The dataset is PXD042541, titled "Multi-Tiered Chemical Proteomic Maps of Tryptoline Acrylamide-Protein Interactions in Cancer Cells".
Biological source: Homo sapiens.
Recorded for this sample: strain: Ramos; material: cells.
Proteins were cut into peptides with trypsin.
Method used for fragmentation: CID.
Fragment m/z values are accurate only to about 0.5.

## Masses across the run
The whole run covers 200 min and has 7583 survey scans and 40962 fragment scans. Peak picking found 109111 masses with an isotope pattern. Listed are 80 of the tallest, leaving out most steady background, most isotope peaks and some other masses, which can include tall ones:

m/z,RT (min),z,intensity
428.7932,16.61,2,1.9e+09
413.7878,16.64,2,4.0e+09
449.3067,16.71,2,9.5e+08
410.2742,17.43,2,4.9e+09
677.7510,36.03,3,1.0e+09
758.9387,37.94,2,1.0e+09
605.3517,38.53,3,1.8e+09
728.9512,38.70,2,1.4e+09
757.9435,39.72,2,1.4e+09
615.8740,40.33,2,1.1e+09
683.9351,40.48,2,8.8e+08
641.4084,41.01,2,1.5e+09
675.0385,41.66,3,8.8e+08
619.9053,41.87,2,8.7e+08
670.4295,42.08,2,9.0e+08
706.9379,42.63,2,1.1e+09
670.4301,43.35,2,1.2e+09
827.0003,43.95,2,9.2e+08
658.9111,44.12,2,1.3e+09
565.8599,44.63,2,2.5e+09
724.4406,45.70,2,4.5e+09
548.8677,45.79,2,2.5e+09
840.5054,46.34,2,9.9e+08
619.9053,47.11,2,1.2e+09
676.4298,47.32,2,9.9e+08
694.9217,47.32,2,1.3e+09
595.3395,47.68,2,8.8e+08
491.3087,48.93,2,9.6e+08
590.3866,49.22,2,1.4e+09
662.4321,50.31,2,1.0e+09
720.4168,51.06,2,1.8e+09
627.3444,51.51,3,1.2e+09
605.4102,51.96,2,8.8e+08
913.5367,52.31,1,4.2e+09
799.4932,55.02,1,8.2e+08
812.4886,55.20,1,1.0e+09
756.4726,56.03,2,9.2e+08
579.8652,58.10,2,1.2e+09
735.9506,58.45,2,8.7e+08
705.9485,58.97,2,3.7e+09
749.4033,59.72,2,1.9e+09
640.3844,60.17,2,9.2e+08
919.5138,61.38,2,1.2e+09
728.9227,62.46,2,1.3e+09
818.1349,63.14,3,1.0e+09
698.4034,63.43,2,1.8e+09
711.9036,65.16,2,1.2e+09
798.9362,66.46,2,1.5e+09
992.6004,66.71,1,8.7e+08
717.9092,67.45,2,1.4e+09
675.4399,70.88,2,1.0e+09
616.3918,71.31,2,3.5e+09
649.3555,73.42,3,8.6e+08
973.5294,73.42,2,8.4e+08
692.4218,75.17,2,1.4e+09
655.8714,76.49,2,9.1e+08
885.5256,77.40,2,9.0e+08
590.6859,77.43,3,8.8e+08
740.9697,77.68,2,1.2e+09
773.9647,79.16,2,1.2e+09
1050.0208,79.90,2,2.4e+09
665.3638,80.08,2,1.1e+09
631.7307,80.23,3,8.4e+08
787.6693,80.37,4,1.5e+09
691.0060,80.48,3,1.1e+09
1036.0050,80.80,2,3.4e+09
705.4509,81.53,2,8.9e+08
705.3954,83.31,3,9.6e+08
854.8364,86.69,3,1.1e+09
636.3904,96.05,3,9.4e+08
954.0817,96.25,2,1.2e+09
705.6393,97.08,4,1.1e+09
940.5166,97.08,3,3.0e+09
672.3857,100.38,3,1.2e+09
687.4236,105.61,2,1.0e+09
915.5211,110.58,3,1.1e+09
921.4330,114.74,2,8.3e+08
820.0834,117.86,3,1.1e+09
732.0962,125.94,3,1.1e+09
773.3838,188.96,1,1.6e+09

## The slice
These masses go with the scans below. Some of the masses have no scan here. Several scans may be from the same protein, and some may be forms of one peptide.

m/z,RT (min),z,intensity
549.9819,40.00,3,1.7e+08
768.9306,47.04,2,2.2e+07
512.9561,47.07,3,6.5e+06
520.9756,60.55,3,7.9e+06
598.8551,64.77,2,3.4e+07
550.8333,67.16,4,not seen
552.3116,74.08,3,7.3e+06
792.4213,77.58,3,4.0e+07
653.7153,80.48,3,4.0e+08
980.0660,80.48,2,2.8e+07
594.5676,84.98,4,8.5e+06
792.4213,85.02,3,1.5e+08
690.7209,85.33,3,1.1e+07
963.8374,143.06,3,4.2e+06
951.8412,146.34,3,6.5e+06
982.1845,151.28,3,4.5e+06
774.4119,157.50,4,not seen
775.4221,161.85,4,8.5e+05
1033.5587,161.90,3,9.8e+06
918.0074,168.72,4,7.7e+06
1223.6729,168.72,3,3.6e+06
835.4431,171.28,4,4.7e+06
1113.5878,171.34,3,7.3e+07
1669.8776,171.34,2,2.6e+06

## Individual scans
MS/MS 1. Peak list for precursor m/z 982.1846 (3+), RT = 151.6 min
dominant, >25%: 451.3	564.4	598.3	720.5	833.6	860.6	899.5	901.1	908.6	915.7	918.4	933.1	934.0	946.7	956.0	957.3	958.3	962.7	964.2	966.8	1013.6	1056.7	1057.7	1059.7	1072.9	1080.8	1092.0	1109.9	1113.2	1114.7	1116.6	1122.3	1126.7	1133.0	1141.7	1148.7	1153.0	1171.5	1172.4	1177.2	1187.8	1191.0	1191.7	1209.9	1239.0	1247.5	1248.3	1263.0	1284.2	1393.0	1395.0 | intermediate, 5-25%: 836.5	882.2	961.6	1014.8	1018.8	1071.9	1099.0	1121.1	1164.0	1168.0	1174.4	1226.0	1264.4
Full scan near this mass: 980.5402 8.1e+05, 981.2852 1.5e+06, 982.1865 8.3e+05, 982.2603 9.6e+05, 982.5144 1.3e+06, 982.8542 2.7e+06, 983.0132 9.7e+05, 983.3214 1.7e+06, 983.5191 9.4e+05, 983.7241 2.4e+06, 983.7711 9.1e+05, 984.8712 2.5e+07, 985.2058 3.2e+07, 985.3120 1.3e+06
ID: (tmtpro)-IFDLDGDEC(cam)LSHEEFLGVLK(tmtpro)
P(correct): 0.99
Source protein: Calcium uptake protein 2, mitochondrial (MICU2, Q8IYU8)
Peak assignments: 451.3 is y_1 | 564.4 is y_2 | 720.5 is y_4 | 833.6 is y_5 | 1109.9 is y_7 | 933.1 is y_13++ | 1133.0 is y_17++ | 1264.4 is y_19++ | 908.6 is b_5 | 1080.8 is b_7 | 918.4 is b_13++ | 1056.7 is b_15++ | 1113.2 is b_16++ | 1141.7 is b_17++ | 1247.5 is b_19++ | 962.7 is y_6-H2O | 1191.0 is y_18++ or b_18++

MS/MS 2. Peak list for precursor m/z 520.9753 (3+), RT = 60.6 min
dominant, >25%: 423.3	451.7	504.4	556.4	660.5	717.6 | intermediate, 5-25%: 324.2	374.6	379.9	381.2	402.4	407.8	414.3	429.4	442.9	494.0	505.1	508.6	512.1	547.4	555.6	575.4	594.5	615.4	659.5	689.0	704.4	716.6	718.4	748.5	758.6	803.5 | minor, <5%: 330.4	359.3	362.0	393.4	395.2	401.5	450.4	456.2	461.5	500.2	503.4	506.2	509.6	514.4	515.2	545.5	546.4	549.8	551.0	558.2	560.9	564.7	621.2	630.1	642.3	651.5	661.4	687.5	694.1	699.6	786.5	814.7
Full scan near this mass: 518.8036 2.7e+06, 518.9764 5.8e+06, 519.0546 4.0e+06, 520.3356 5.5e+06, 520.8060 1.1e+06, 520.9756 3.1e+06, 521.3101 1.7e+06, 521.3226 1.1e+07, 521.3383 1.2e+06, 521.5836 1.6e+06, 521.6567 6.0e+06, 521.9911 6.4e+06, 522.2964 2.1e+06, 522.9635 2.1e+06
ID: (tmtpro)-LQLVVENSAQR
P(correct): 0.99
Source protein: Coiled-coil domain-containing protein 22 (CCDC22, O60826)
Peak assignments: 575.4 is y_5 | 704.4 is y_6 | 803.5 is y_7 | 451.7 is y_8++ | 546.4 is b_2 | 659.5 is b_3 | 758.6 is b_4 | 379.9 is b_4++ | 429.4 is b_5++ | 494.0 is b_6++ | 594.5 is b_8++

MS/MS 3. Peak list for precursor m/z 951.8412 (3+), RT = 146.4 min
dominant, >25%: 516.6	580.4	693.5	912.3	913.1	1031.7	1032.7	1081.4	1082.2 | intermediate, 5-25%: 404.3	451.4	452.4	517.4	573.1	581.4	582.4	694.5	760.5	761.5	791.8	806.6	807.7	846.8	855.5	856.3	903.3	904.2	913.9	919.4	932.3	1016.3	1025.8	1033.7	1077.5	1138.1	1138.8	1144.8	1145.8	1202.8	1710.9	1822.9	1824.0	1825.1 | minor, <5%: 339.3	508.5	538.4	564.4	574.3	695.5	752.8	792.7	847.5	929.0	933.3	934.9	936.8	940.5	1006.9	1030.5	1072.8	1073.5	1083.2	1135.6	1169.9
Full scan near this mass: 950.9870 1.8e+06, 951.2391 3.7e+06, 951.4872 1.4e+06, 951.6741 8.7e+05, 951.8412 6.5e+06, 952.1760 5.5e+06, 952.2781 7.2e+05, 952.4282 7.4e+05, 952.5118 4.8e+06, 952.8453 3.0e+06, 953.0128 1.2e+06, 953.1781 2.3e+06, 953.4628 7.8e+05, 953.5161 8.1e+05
ID: (tmtpro)-VLGWGSAC(cam)DDDTQLPQILEK(tmtpro)
P(correct): 0.99
Source protein: Diacylglycerol kinase delta (DGKD, Q16760)
Peak assignments: 451.4 is y_1 | 580.4 is y_2 | 693.5 is y_3 | 806.6 is y_4 | 1031.7 is y_6 | 516.6 is y_6++ | 1144.8 is y_7 | 573.1 is y_7++ | 404.3 is b_1 | 760.5 is b_4 | 1135.6 is b_8 | 791.8 is b_12++ | 855.5 is b_13++ | 1822.9 is b_14 | 912.3 is b_14++ | 1081.4 is b_17++ | 1138.1 is b_18++ | 903.3 is b_14-H2O++ or b_14-NH3++ | 452.4 is y_1 13C | 694.5 is y_3 13C

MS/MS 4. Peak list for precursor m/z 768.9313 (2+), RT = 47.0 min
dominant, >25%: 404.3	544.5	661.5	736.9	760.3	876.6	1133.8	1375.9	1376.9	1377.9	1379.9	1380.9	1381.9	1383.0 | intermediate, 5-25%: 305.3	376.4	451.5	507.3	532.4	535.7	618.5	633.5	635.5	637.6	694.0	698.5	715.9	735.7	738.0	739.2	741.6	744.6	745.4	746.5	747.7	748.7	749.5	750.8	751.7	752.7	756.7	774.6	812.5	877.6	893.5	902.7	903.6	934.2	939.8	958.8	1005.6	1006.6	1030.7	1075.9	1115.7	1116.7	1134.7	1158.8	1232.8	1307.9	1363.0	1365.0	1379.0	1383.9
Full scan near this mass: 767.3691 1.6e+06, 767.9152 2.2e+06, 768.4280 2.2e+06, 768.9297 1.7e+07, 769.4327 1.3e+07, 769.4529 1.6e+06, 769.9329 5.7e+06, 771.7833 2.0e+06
ID: (tmtpro)-VQELQQGAFGR
P(correct): 0.99
Source protein: ATP-dependent RNA helicase DDX54 (DDX54, Q8TDD1)
Peak assignments: 507.3 is y_5 | 635.5 is y_6 | 876.6 is y_8 | 1005.6 is y_9 | 1133.8 is y_10 | 404.3 is b_1 | 532.4 is b_2 | 661.5 is b_3 | 774.6 is b_4 | 902.7 is b_5 | 1030.7 is b_6 | 1158.8 is b_8 | 1363.0 is b_10 | 618.5 is y_6-NH3 | 1115.7 is y_10-H2O | 1116.7 is y_10-NH3 | 756.7 is b_4-H2O | 376.4 is a_1 | 633.5 is a_3 | 746.5 is y_7-NH3 or a_4 | 760.3 is parent-H2O++ | 877.6 is y_8 13C | 903.6 is b_5 13C | 1006.6 is y_9 13C | 1134.7 is y_10 13C

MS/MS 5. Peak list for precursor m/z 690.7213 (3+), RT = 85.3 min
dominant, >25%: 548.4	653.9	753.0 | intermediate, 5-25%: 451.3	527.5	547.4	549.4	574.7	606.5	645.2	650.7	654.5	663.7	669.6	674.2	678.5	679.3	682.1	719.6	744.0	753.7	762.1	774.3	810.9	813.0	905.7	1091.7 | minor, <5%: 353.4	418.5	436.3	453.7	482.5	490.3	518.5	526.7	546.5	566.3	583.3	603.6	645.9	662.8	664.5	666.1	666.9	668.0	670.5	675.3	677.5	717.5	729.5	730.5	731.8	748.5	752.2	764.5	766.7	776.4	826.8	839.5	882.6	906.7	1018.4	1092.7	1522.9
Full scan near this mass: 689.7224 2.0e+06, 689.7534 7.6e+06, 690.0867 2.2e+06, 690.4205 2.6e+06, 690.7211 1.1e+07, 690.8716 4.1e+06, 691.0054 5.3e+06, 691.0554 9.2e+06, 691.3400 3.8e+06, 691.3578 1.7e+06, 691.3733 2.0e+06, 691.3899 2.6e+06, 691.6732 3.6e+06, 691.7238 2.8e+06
ID: (tmtpro)-IGTSLEWGGTSEPK(tmtpro)
P(correct): 0.99
Source protein: Tyrosine-protein phosphatase non-receptor type 22 (PTPN22, Q9Y2R2)
Peak assignments: 451.3 is y_1 | 548.4 is y_2 | 677.5 is y_3 | 764.5 is y_4 | 490.3 is y_7++ | 583.3 is y_8++ | 418.5 is b_1 | 776.4 is b_5 | 905.7 is b_6 | 1091.7 is b_7 | 546.5 is b_7++ | 603.6 is b_9++ | 653.9 is b_10++ | 1522.9 is b_12 | 762.1 is b_12++ | 645.2 is b_10-H2O++ | 753.0 is b_12-H2O++ | 549.4 is y_2 13C | 906.7 is b_6 13C | 1092.7 is b_7 13C

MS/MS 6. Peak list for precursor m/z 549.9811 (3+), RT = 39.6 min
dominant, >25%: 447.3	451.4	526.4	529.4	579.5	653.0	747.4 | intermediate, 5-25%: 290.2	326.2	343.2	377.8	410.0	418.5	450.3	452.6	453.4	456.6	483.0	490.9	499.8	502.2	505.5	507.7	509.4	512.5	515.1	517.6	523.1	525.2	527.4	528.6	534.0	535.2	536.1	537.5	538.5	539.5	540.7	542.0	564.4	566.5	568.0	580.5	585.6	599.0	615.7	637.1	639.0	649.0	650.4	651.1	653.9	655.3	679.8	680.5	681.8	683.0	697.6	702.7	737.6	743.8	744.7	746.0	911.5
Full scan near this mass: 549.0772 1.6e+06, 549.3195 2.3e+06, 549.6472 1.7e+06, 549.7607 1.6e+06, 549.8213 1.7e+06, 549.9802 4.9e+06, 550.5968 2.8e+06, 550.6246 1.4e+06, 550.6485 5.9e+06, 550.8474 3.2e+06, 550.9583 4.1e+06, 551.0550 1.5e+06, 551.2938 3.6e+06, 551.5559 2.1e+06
ID: (tmtpro)-DGSFTVSAQK(tmtpro)
P(correct): 0.90
Source protein: Calcium uptake protein 2, mitochondrial (MICU2, Q8IYU8)
Peak assignments: 451.4 is y_1 | 579.5 is y_2 | 650.4 is y_3 | 737.6 is y_4 | 564.4 is b_3 | 911.5 is b_6 | 456.6 is b_6++ | 499.8 is b_7++ | 410.0 is y_5-H2O++ | 526.4 is b_8-H2O++ | 580.5 is y_2 13C

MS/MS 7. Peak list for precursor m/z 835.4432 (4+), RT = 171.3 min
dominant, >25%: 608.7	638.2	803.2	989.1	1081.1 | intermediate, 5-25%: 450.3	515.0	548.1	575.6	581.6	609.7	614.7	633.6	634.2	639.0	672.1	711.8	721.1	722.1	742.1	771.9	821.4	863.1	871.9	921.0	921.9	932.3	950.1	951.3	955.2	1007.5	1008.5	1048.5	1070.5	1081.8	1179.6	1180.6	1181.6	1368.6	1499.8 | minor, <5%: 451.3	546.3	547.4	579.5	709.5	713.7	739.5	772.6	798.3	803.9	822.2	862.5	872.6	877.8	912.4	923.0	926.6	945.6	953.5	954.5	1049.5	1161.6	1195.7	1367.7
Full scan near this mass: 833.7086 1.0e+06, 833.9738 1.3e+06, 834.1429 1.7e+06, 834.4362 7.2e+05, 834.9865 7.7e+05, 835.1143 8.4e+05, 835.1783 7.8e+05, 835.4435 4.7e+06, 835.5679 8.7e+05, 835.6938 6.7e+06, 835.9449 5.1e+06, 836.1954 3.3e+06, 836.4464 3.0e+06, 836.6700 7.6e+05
ID: (tmtpro)-YGAFVK(tmtpro)PAVVTVGDFPEEDYGLDEI
P(correct): 0.90
Source protein: Tubulin-folding cofactor B (TBCB, Q99426)
Peak assignments: 546.3 is y_5 | 709.5 is y_6 | 953.5 is y_8 | 1179.6 is y_10 | 638.2 is b_6++ | 771.9 is b_9++ | 821.4 is b_10++ | 871.9 is b_11++ | 921.0 is b_12++ | 1007.5 is b_14++ | 1081.1 is b_15++ | 1180.6 is y_10 13C

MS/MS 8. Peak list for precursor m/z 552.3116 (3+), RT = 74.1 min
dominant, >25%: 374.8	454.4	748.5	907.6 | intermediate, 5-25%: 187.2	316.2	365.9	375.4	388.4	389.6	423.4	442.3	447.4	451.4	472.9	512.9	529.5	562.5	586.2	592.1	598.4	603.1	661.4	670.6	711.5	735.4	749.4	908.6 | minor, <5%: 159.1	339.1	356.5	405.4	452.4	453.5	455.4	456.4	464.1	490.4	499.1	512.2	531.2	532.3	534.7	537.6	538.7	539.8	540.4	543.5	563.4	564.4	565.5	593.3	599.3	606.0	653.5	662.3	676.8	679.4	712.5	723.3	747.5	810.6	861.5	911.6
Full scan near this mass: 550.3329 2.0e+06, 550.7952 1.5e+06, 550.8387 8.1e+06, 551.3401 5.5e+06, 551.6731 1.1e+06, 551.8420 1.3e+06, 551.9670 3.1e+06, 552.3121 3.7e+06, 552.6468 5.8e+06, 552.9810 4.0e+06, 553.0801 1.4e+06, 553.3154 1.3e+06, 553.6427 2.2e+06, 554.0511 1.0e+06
ID: DAEK(tmtpro)PVLFFER
P(correct): 0.99
Source protein: Deoxycytidine kinase (DCK, P27707)
Peak assignments: 451.4 is y_3 | 598.4 is y_4 | 711.5 is y_5 | 810.6 is y_6 | 907.6 is y_7 | 454.4 is y_7++ | 670.6 is y_8++ | 187.2 is b_2 | 316.2 is b_3 | 748.5 is b_4 | 374.8 is b_4++ | 423.4 is b_5++ | 472.9 is b_6++ | 529.5 is b_7++ | 603.1 is b_8++ | 452.4 is y_3 13C | 599.3 is y_4 13C | 712.5 is y_5 13C | 749.4 is b_4 13C | 908.6 is y_7 13C

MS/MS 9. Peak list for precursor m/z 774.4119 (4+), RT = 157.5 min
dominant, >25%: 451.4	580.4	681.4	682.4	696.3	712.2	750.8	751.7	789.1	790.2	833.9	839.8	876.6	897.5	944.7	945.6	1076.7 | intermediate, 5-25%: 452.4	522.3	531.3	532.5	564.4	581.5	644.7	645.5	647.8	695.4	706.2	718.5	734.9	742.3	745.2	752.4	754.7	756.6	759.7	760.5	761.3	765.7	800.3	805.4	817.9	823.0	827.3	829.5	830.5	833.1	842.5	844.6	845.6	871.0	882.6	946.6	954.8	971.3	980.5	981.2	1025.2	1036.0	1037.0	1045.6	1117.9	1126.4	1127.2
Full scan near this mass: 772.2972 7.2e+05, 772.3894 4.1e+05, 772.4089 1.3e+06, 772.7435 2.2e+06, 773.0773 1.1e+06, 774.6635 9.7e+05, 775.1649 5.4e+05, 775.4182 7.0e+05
ID: (tmtpro)-LLINADPFNSEPETLEYYTEK(tmtpro)
P(correct): 0.90
Source protein: Diacylglycerol kinase delta (DGKD, Q16760)
Peak assignments: 451.4 is y_1 | 580.4 is y_2 | 681.4 is y_3 | 789.1 is y_10++ | 531.3 is b_2 | 829.5 is b_5 | 944.7 is b_6 | 695.4 is b_10++ | 1126.4 is b_17++ | 452.4 is y_1 13C | 581.5 is y_2 13C | 682.4 is y_3 13C | 945.6 is b_6 13C

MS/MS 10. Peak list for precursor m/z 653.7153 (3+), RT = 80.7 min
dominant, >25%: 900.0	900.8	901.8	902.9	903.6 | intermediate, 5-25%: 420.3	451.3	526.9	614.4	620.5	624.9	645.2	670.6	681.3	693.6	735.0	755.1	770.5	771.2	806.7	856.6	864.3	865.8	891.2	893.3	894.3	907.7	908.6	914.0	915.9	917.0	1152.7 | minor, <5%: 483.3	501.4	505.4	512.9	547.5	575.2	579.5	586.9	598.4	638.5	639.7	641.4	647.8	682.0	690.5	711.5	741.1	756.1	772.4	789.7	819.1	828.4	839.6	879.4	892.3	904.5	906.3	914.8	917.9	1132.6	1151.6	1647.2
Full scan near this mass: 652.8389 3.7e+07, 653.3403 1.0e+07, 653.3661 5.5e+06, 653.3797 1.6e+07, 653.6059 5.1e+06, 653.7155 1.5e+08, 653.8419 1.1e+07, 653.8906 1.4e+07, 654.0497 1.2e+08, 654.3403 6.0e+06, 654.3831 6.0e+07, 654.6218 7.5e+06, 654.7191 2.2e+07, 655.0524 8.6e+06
Relative to scan 8, the neutral mass is about 304.21 Da heavier. Recurring here: scan 8's y_3, y_4, y_5, y_7 and y_8++. Shifted by that mass, divided by the ion's charge: that scan's b_3 to 620.5, b_4++ to 526.9, b_6++ to 624.9, b_8++ to 755.1.
ID: (tmtpro)-DAEK(tmtpro)PVLFFER
P(correct): 0.99
Source protein: Deoxycytidine kinase (DCK, P27707)
Peak assignments: 451.3 is y_3 | 598.4 is y_4 | 711.5 is y_5 | 907.7 is y_7 | 670.6 is y_8++ | 735.0 is y_9++ | 770.5 is y_10++ | 420.3 is b_1 | 620.5 is b_3 | 526.9 is b_4++ | 624.9 is b_6++ | 755.1 is b_8++ | 893.3 is b_10++

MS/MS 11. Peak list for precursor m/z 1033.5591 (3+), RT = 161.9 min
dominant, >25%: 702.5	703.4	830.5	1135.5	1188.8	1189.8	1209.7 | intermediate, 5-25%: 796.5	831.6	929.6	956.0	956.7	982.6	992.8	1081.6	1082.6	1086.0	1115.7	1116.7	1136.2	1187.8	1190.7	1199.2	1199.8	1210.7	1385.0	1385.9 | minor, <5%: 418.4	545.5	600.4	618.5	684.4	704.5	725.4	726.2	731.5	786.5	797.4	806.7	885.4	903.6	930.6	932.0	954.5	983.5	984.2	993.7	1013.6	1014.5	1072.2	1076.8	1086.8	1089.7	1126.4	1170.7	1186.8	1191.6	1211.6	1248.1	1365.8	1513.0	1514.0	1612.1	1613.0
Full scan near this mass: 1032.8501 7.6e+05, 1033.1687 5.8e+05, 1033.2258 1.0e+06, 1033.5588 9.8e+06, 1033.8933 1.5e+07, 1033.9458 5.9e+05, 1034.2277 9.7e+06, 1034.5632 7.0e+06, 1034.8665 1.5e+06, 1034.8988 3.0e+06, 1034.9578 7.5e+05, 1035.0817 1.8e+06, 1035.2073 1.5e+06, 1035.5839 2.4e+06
ID: (tmtpro)-ISILGDEGVPVQVDGEAWVQPPGYIR
P(correct): 0.99
Source protein: Diacylglycerol kinase delta (DGKD, Q16760)
Peak assignments: 702.5 is y_6 | 830.5 is y_7 | 929.6 is y_8 | 1115.7 is y_9 | 1186.8 is y_10 | 956.0 is y_17++ | 418.4 is b_1 | 618.5 is b_3 | 731.5 is b_4 | 903.6 is b_6 | 1089.7 is b_8 | 1188.8 is b_9 | 1385.0 is b_11 | 1513.0 is b_12 | 1612.1 is b_13 | 806.7 is b_13++ | 992.8 is b_17++ | 1086.0 is b_18++ | 1135.5 is b_19++ | 1199.2 is b_20++ | 684.4 is y_6-H2O | 1170.7 is b_9-H2O | 1076.8 is b_18-H2O++ | 703.4 is y_6 13C | 831.6 is y_7 13C | 930.6 is y_8 13C | 1116.7 is y_9 13C | 1189.8 is b_9 13C | 1385.9 is b_11 13C | 1514.0 is b_12 13C | 1613.0 is b_13 13C

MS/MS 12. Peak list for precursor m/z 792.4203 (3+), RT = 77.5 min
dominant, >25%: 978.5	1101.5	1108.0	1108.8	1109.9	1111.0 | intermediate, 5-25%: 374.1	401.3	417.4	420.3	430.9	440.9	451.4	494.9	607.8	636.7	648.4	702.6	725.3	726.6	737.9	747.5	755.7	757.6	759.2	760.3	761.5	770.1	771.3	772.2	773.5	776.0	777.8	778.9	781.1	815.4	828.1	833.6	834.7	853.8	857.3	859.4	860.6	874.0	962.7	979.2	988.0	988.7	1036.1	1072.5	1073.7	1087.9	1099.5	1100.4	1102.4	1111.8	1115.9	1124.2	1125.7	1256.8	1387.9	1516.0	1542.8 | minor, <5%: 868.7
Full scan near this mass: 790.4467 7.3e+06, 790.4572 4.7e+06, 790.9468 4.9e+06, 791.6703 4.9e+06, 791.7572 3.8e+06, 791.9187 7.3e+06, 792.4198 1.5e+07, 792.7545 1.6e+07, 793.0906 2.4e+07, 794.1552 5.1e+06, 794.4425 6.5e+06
ID: (tmtpro)-N(deam)GGNVLQMMYEK(tmtpro)PER
P(correct): 0.95
Source protein: Deoxycytidine kinase (DCK, P27707)
Peak assignments: 401.3 is y_3 | 833.6 is y_4 | 417.4 is y_4++ | 962.7 is y_5 | 1125.7 is y_6 | 1256.8 is y_7 | 1387.9 is y_8 | 1516.0 is y_9 | 978.5 is y_14++ | 420.3 is b_1 | 648.4 is b_4 | 747.5 is b_5 | 988.7 is b_7 | 494.9 is b_7++ | 1542.8 is b_11 | 988.0 is b_12++ | 1101.5 is b_14++ | 834.7 is y_4 13C

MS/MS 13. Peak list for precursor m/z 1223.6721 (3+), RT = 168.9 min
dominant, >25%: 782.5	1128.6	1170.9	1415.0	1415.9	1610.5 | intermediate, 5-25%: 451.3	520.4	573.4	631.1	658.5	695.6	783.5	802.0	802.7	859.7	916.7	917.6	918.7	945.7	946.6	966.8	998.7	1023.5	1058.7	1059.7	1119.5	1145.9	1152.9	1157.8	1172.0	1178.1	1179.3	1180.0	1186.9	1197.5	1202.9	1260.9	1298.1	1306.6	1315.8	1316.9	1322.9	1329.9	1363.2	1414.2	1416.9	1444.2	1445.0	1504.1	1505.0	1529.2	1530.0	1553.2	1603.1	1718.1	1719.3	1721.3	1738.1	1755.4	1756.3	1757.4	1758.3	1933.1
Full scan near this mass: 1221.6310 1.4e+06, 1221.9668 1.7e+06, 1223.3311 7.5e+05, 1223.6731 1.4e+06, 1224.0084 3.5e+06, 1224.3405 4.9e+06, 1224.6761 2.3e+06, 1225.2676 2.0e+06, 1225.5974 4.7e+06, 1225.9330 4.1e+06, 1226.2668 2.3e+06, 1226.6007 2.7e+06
ID: (tmtpro)-TNFDYLQEVPILTLDVNEDFK(tmtpro)DK(tmtpro)
P(correct): 0.99
Source protein: Deoxycytidine kinase (DCK, P27707)
Peak assignments: 998.7 is y_3 | 1145.9 is y_4 | 1260.9 is y_5 | 631.1 is y_5++ | 695.6 is y_6++ | 1504.1 is y_7 | 1603.1 is y_8 | 1718.1 is y_9 | 859.7 is y_9++ | 966.8 is y_11++ | 1023.5 is y_12++ | 1128.6 is y_14++ | 1178.1 is y_15++ | 1306.6 is y_17++ | 1363.2 is y_18++ | 520.4 is b_2 | 782.5 is b_4 | 945.7 is b_5 | 1058.7 is b_6 | 1186.9 is b_7 | 1315.8 is b_8 | 658.5 is b_8++ | 1415.0 is b_9 | 1738.1 is b_12 | 1119.5 is y_14-H2O++ | 917.6 is a_5 | 783.5 is b_4 13C | 946.6 is b_5 13C | 1059.7 is b_6 13C | 1316.9 is b_8 13C | 1415.9 is b_9 13C | 1505.0 is y_7 13C | 1719.3 is y_9 13C

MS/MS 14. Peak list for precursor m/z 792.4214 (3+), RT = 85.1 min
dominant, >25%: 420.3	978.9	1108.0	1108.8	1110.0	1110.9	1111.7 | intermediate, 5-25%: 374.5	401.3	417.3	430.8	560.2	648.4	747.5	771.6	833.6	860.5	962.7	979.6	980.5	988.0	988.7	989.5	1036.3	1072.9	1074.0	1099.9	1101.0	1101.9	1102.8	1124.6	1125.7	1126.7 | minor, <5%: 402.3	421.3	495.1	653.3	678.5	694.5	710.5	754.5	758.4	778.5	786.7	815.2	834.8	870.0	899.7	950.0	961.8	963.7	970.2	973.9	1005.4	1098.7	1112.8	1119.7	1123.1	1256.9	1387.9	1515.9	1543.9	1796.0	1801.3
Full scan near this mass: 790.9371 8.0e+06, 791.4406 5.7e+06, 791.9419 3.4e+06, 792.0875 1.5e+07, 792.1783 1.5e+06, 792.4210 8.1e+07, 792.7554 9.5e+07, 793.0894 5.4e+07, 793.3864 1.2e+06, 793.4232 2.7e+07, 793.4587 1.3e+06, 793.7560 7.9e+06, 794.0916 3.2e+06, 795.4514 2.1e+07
Same precursor as scan 12, but 8 min later. Recurring here: scan 12's y_3, y_4, y_4++, y_5, y_6, y_7, y_9 and y_14++.
ID: (tmtpro)-N(deam)GGNVLQMMYEK(tmtpro)PER
P(correct): 0.95
Source protein: Deoxycytidine kinase (DCK, P27707)
Peak assignments: 401.3 is y_3 | 833.6 is y_4 | 417.3 is y_4++ | 962.7 is y_5 | 1125.7 is y_6 | 1256.9 is y_7 | 694.5 is y_8++ | 1515.9 is y_9 | 758.4 is y_9++ | 815.2 is y_10++ | 950.0 is y_13++ | 978.9 is y_14++ | 420.3 is b_1 | 648.4 is b_4 | 747.5 is b_5 | 860.5 is b_6 | 1119.7 is b_8 | 988.0 is b_12++ | 402.3 is y_3 13C | 421.3 is b_1 13C | 834.8 is y_4 13C | 963.7 is y_5 13C | 1126.7 is y_6 13C

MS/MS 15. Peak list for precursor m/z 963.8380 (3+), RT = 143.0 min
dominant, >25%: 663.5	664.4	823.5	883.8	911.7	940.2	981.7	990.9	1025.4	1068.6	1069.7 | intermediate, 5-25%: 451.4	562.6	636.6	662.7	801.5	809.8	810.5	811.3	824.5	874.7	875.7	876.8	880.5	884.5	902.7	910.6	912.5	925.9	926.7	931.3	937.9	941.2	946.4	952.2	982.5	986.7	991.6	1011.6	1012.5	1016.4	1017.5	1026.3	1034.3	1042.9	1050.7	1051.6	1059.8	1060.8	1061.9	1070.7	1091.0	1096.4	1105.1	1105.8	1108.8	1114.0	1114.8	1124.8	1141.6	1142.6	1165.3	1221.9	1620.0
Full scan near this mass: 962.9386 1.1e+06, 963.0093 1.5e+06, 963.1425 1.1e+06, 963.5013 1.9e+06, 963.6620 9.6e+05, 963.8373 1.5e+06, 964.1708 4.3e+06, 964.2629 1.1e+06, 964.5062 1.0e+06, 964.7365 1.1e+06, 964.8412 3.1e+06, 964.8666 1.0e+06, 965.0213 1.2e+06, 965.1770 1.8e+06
ID: (tmtpro)-VFEEATSPGPDLAFLTSC(cam)PDK(tmtpro)
P(correct): 0.99
Source protein: Protein FAM117A (FAM117A, Q9C073)
Peak assignments: 451.4 is y_1 | 663.5 is y_3 | 823.5 is y_4 | 910.6 is y_5 | 1011.6 is y_6 | 1124.8 is y_7 | 636.6 is y_8++ | 911.7 is y_14++ | 1105.8 is y_18++ | 880.5 is b_5 | 1068.6 is b_7 | 883.8 is b_14++ | 940.2 is b_15++ | 990.9 is b_16++ | 1034.3 is b_17++ | 902.7 is y_14-H2O++ | 1050.7 is b_7-H2O | 874.7 is b_14-H2O++ | 931.3 is b_15-H2O++ | 1025.4 is b_17-H2O++ | 1105.1 is b_18-H2O++ | 981.7 is b_16-H2O++ or b_6 | 664.4 is y_3 13C | 824.5 is y_4 13C | 1012.5 is y_6 13C | 1051.6 is b_7-H2O 13C | 1069.7 is b_7 13C

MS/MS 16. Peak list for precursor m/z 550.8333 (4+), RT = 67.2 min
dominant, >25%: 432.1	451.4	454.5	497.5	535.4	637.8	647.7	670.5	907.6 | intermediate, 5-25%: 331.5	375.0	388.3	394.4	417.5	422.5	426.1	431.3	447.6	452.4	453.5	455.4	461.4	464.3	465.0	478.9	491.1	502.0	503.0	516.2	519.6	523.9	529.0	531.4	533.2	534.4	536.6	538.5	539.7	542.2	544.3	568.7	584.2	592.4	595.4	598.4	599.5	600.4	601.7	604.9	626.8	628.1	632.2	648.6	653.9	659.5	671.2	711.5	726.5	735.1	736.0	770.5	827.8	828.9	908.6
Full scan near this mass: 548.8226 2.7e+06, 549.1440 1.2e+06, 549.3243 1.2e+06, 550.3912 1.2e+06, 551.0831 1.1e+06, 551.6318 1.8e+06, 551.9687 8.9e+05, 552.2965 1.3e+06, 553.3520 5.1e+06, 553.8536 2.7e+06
Compared with scan 10, this peptide measures about 241.18 Da heavier. Recurring here: that scan's y_3, y_4, y_5, y_7, y_8++, y_9++ and y_10++. Moved by the same mass, divided by the ion's charge: that scan's b_4++ to 647.7 (b_6++ here).
ID: LK(tmtpro)DAEK(tmtpro)PVLFFER
P(correct): 0.99
Source protein: Deoxycytidine kinase (DCK, P27707)
Peak assignments: 451.4 is y_3 | 598.4 is y_4 | 711.5 is y_5 | 907.6 is y_7 | 454.5 is y_7++ | 670.5 is y_8++ | 447.6 is y_8+++ | 735.1 is y_9++ | 770.5 is y_10++ | 331.5 is b_3++ | 431.3 is b_5++ | 647.7 is b_6++ | 497.5 is b_8+++ | 535.4 is b_9+++ | 452.4 is y_3 13C | 908.6 is y_7 13C

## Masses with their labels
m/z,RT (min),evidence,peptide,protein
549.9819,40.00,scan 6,(tmtpro)-DGSFTVSAQK(tmtpro),MICU2
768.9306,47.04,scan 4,(tmtpro)-VQELQQGAFGR,DDX54
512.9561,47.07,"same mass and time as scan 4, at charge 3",(tmtpro)-VQELQQGAFGR,DDX54
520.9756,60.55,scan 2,(tmtpro)-LQLVVENSAQR,CCDC22
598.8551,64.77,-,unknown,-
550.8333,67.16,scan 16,LK(tmtpro)DAEK(tmtpro)PVLFFER,DCK
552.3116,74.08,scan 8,DAEK(tmtpro)PVLFFER,DCK
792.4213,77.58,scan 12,(tmtpro)-N(deam)GGNVLQMMYEK(tmtpro)PER,DCK
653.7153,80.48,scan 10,(tmtpro)-DAEK(tmtpro)PVLFFER,DCK
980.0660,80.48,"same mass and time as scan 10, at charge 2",(tmtpro)-DAEK(tmtpro)PVLFFER,DCK
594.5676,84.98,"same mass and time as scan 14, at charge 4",(tmtpro)-N(deam)GGNVLQMMYEK(tmtpro)PER,DCK
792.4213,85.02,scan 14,(tmtpro)-N(deam)GGNVLQMMYEK(tmtpro)PER,DCK
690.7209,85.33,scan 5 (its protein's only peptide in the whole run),(tmtpro)-IGTSLEWGGTSEPK(tmtpro),PTPN22 (rests on one peptide)
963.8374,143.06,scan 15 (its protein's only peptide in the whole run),(tmtpro)-VFEEATSPGPDLAFLTSC(cam)PDK(tmtpro),FAM117A (rests on one peptide)
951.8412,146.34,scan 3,(tmtpro)-VLGWGSAC(cam)DDDTQLPQILEK(tmtpro),DGKD
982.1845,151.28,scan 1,(tmtpro)-IFDLDGDEC(cam)LSHEEFLGVLK(tmtpro),MICU2
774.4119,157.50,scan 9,(tmtpro)-LLINADPFNSEPETLEYYTEK(tmtpro),DGKD
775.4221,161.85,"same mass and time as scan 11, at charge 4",(tmtpro)-ISILGDEGVPVQVDGEAWVQPPGYIR,DGKD
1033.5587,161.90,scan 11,(tmtpro)-ISILGDEGVPVQVDGEAWVQPPGYIR,DGKD
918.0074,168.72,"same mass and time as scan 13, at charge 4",(tmtpro)-TNFDYLQEVPILTLDVNEDFK(tmtpro)DK(tmtpro),DCK
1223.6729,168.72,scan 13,(tmtpro)-TNFDYLQEVPILTLDVNEDFK(tmtpro)DK(tmtpro),DCK
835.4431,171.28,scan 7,(tmtpro)-YGAFVK(tmtpro)PAVVTVGDFPEEDYGLDEI,TBCB
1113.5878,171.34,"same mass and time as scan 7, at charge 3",(tmtpro)-YGAFVK(tmtpro)PAVVTVGDFPEEDYGLDEI,TBCB
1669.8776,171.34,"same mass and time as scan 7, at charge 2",(tmtpro)-YGAFVK(tmtpro)PAVVTVGDFPEEDYGLDEI,TBCB

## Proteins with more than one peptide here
- Scans 1 and 6: 2 peptides of Calcium uptake protein 2, mitochondrial (MICU2, Q8IYU8). These scans cover residues 62-71 and 373-392 of its 434 residues.
- Scans 3, 9 and 11: 3 peptides of Diacylglycerol kinase delta (DGKD, Q16760). These scans cover residues 415-434, 741-761 and 904-929 of its 1214 residues.
- Scans 8, 10, 12, 13, 14 and 16: 4 peptides of Deoxycytidine kinase (DCK, P27707). These scans cover residues 77-91, 116-128 and 223-245 of its 260 residues.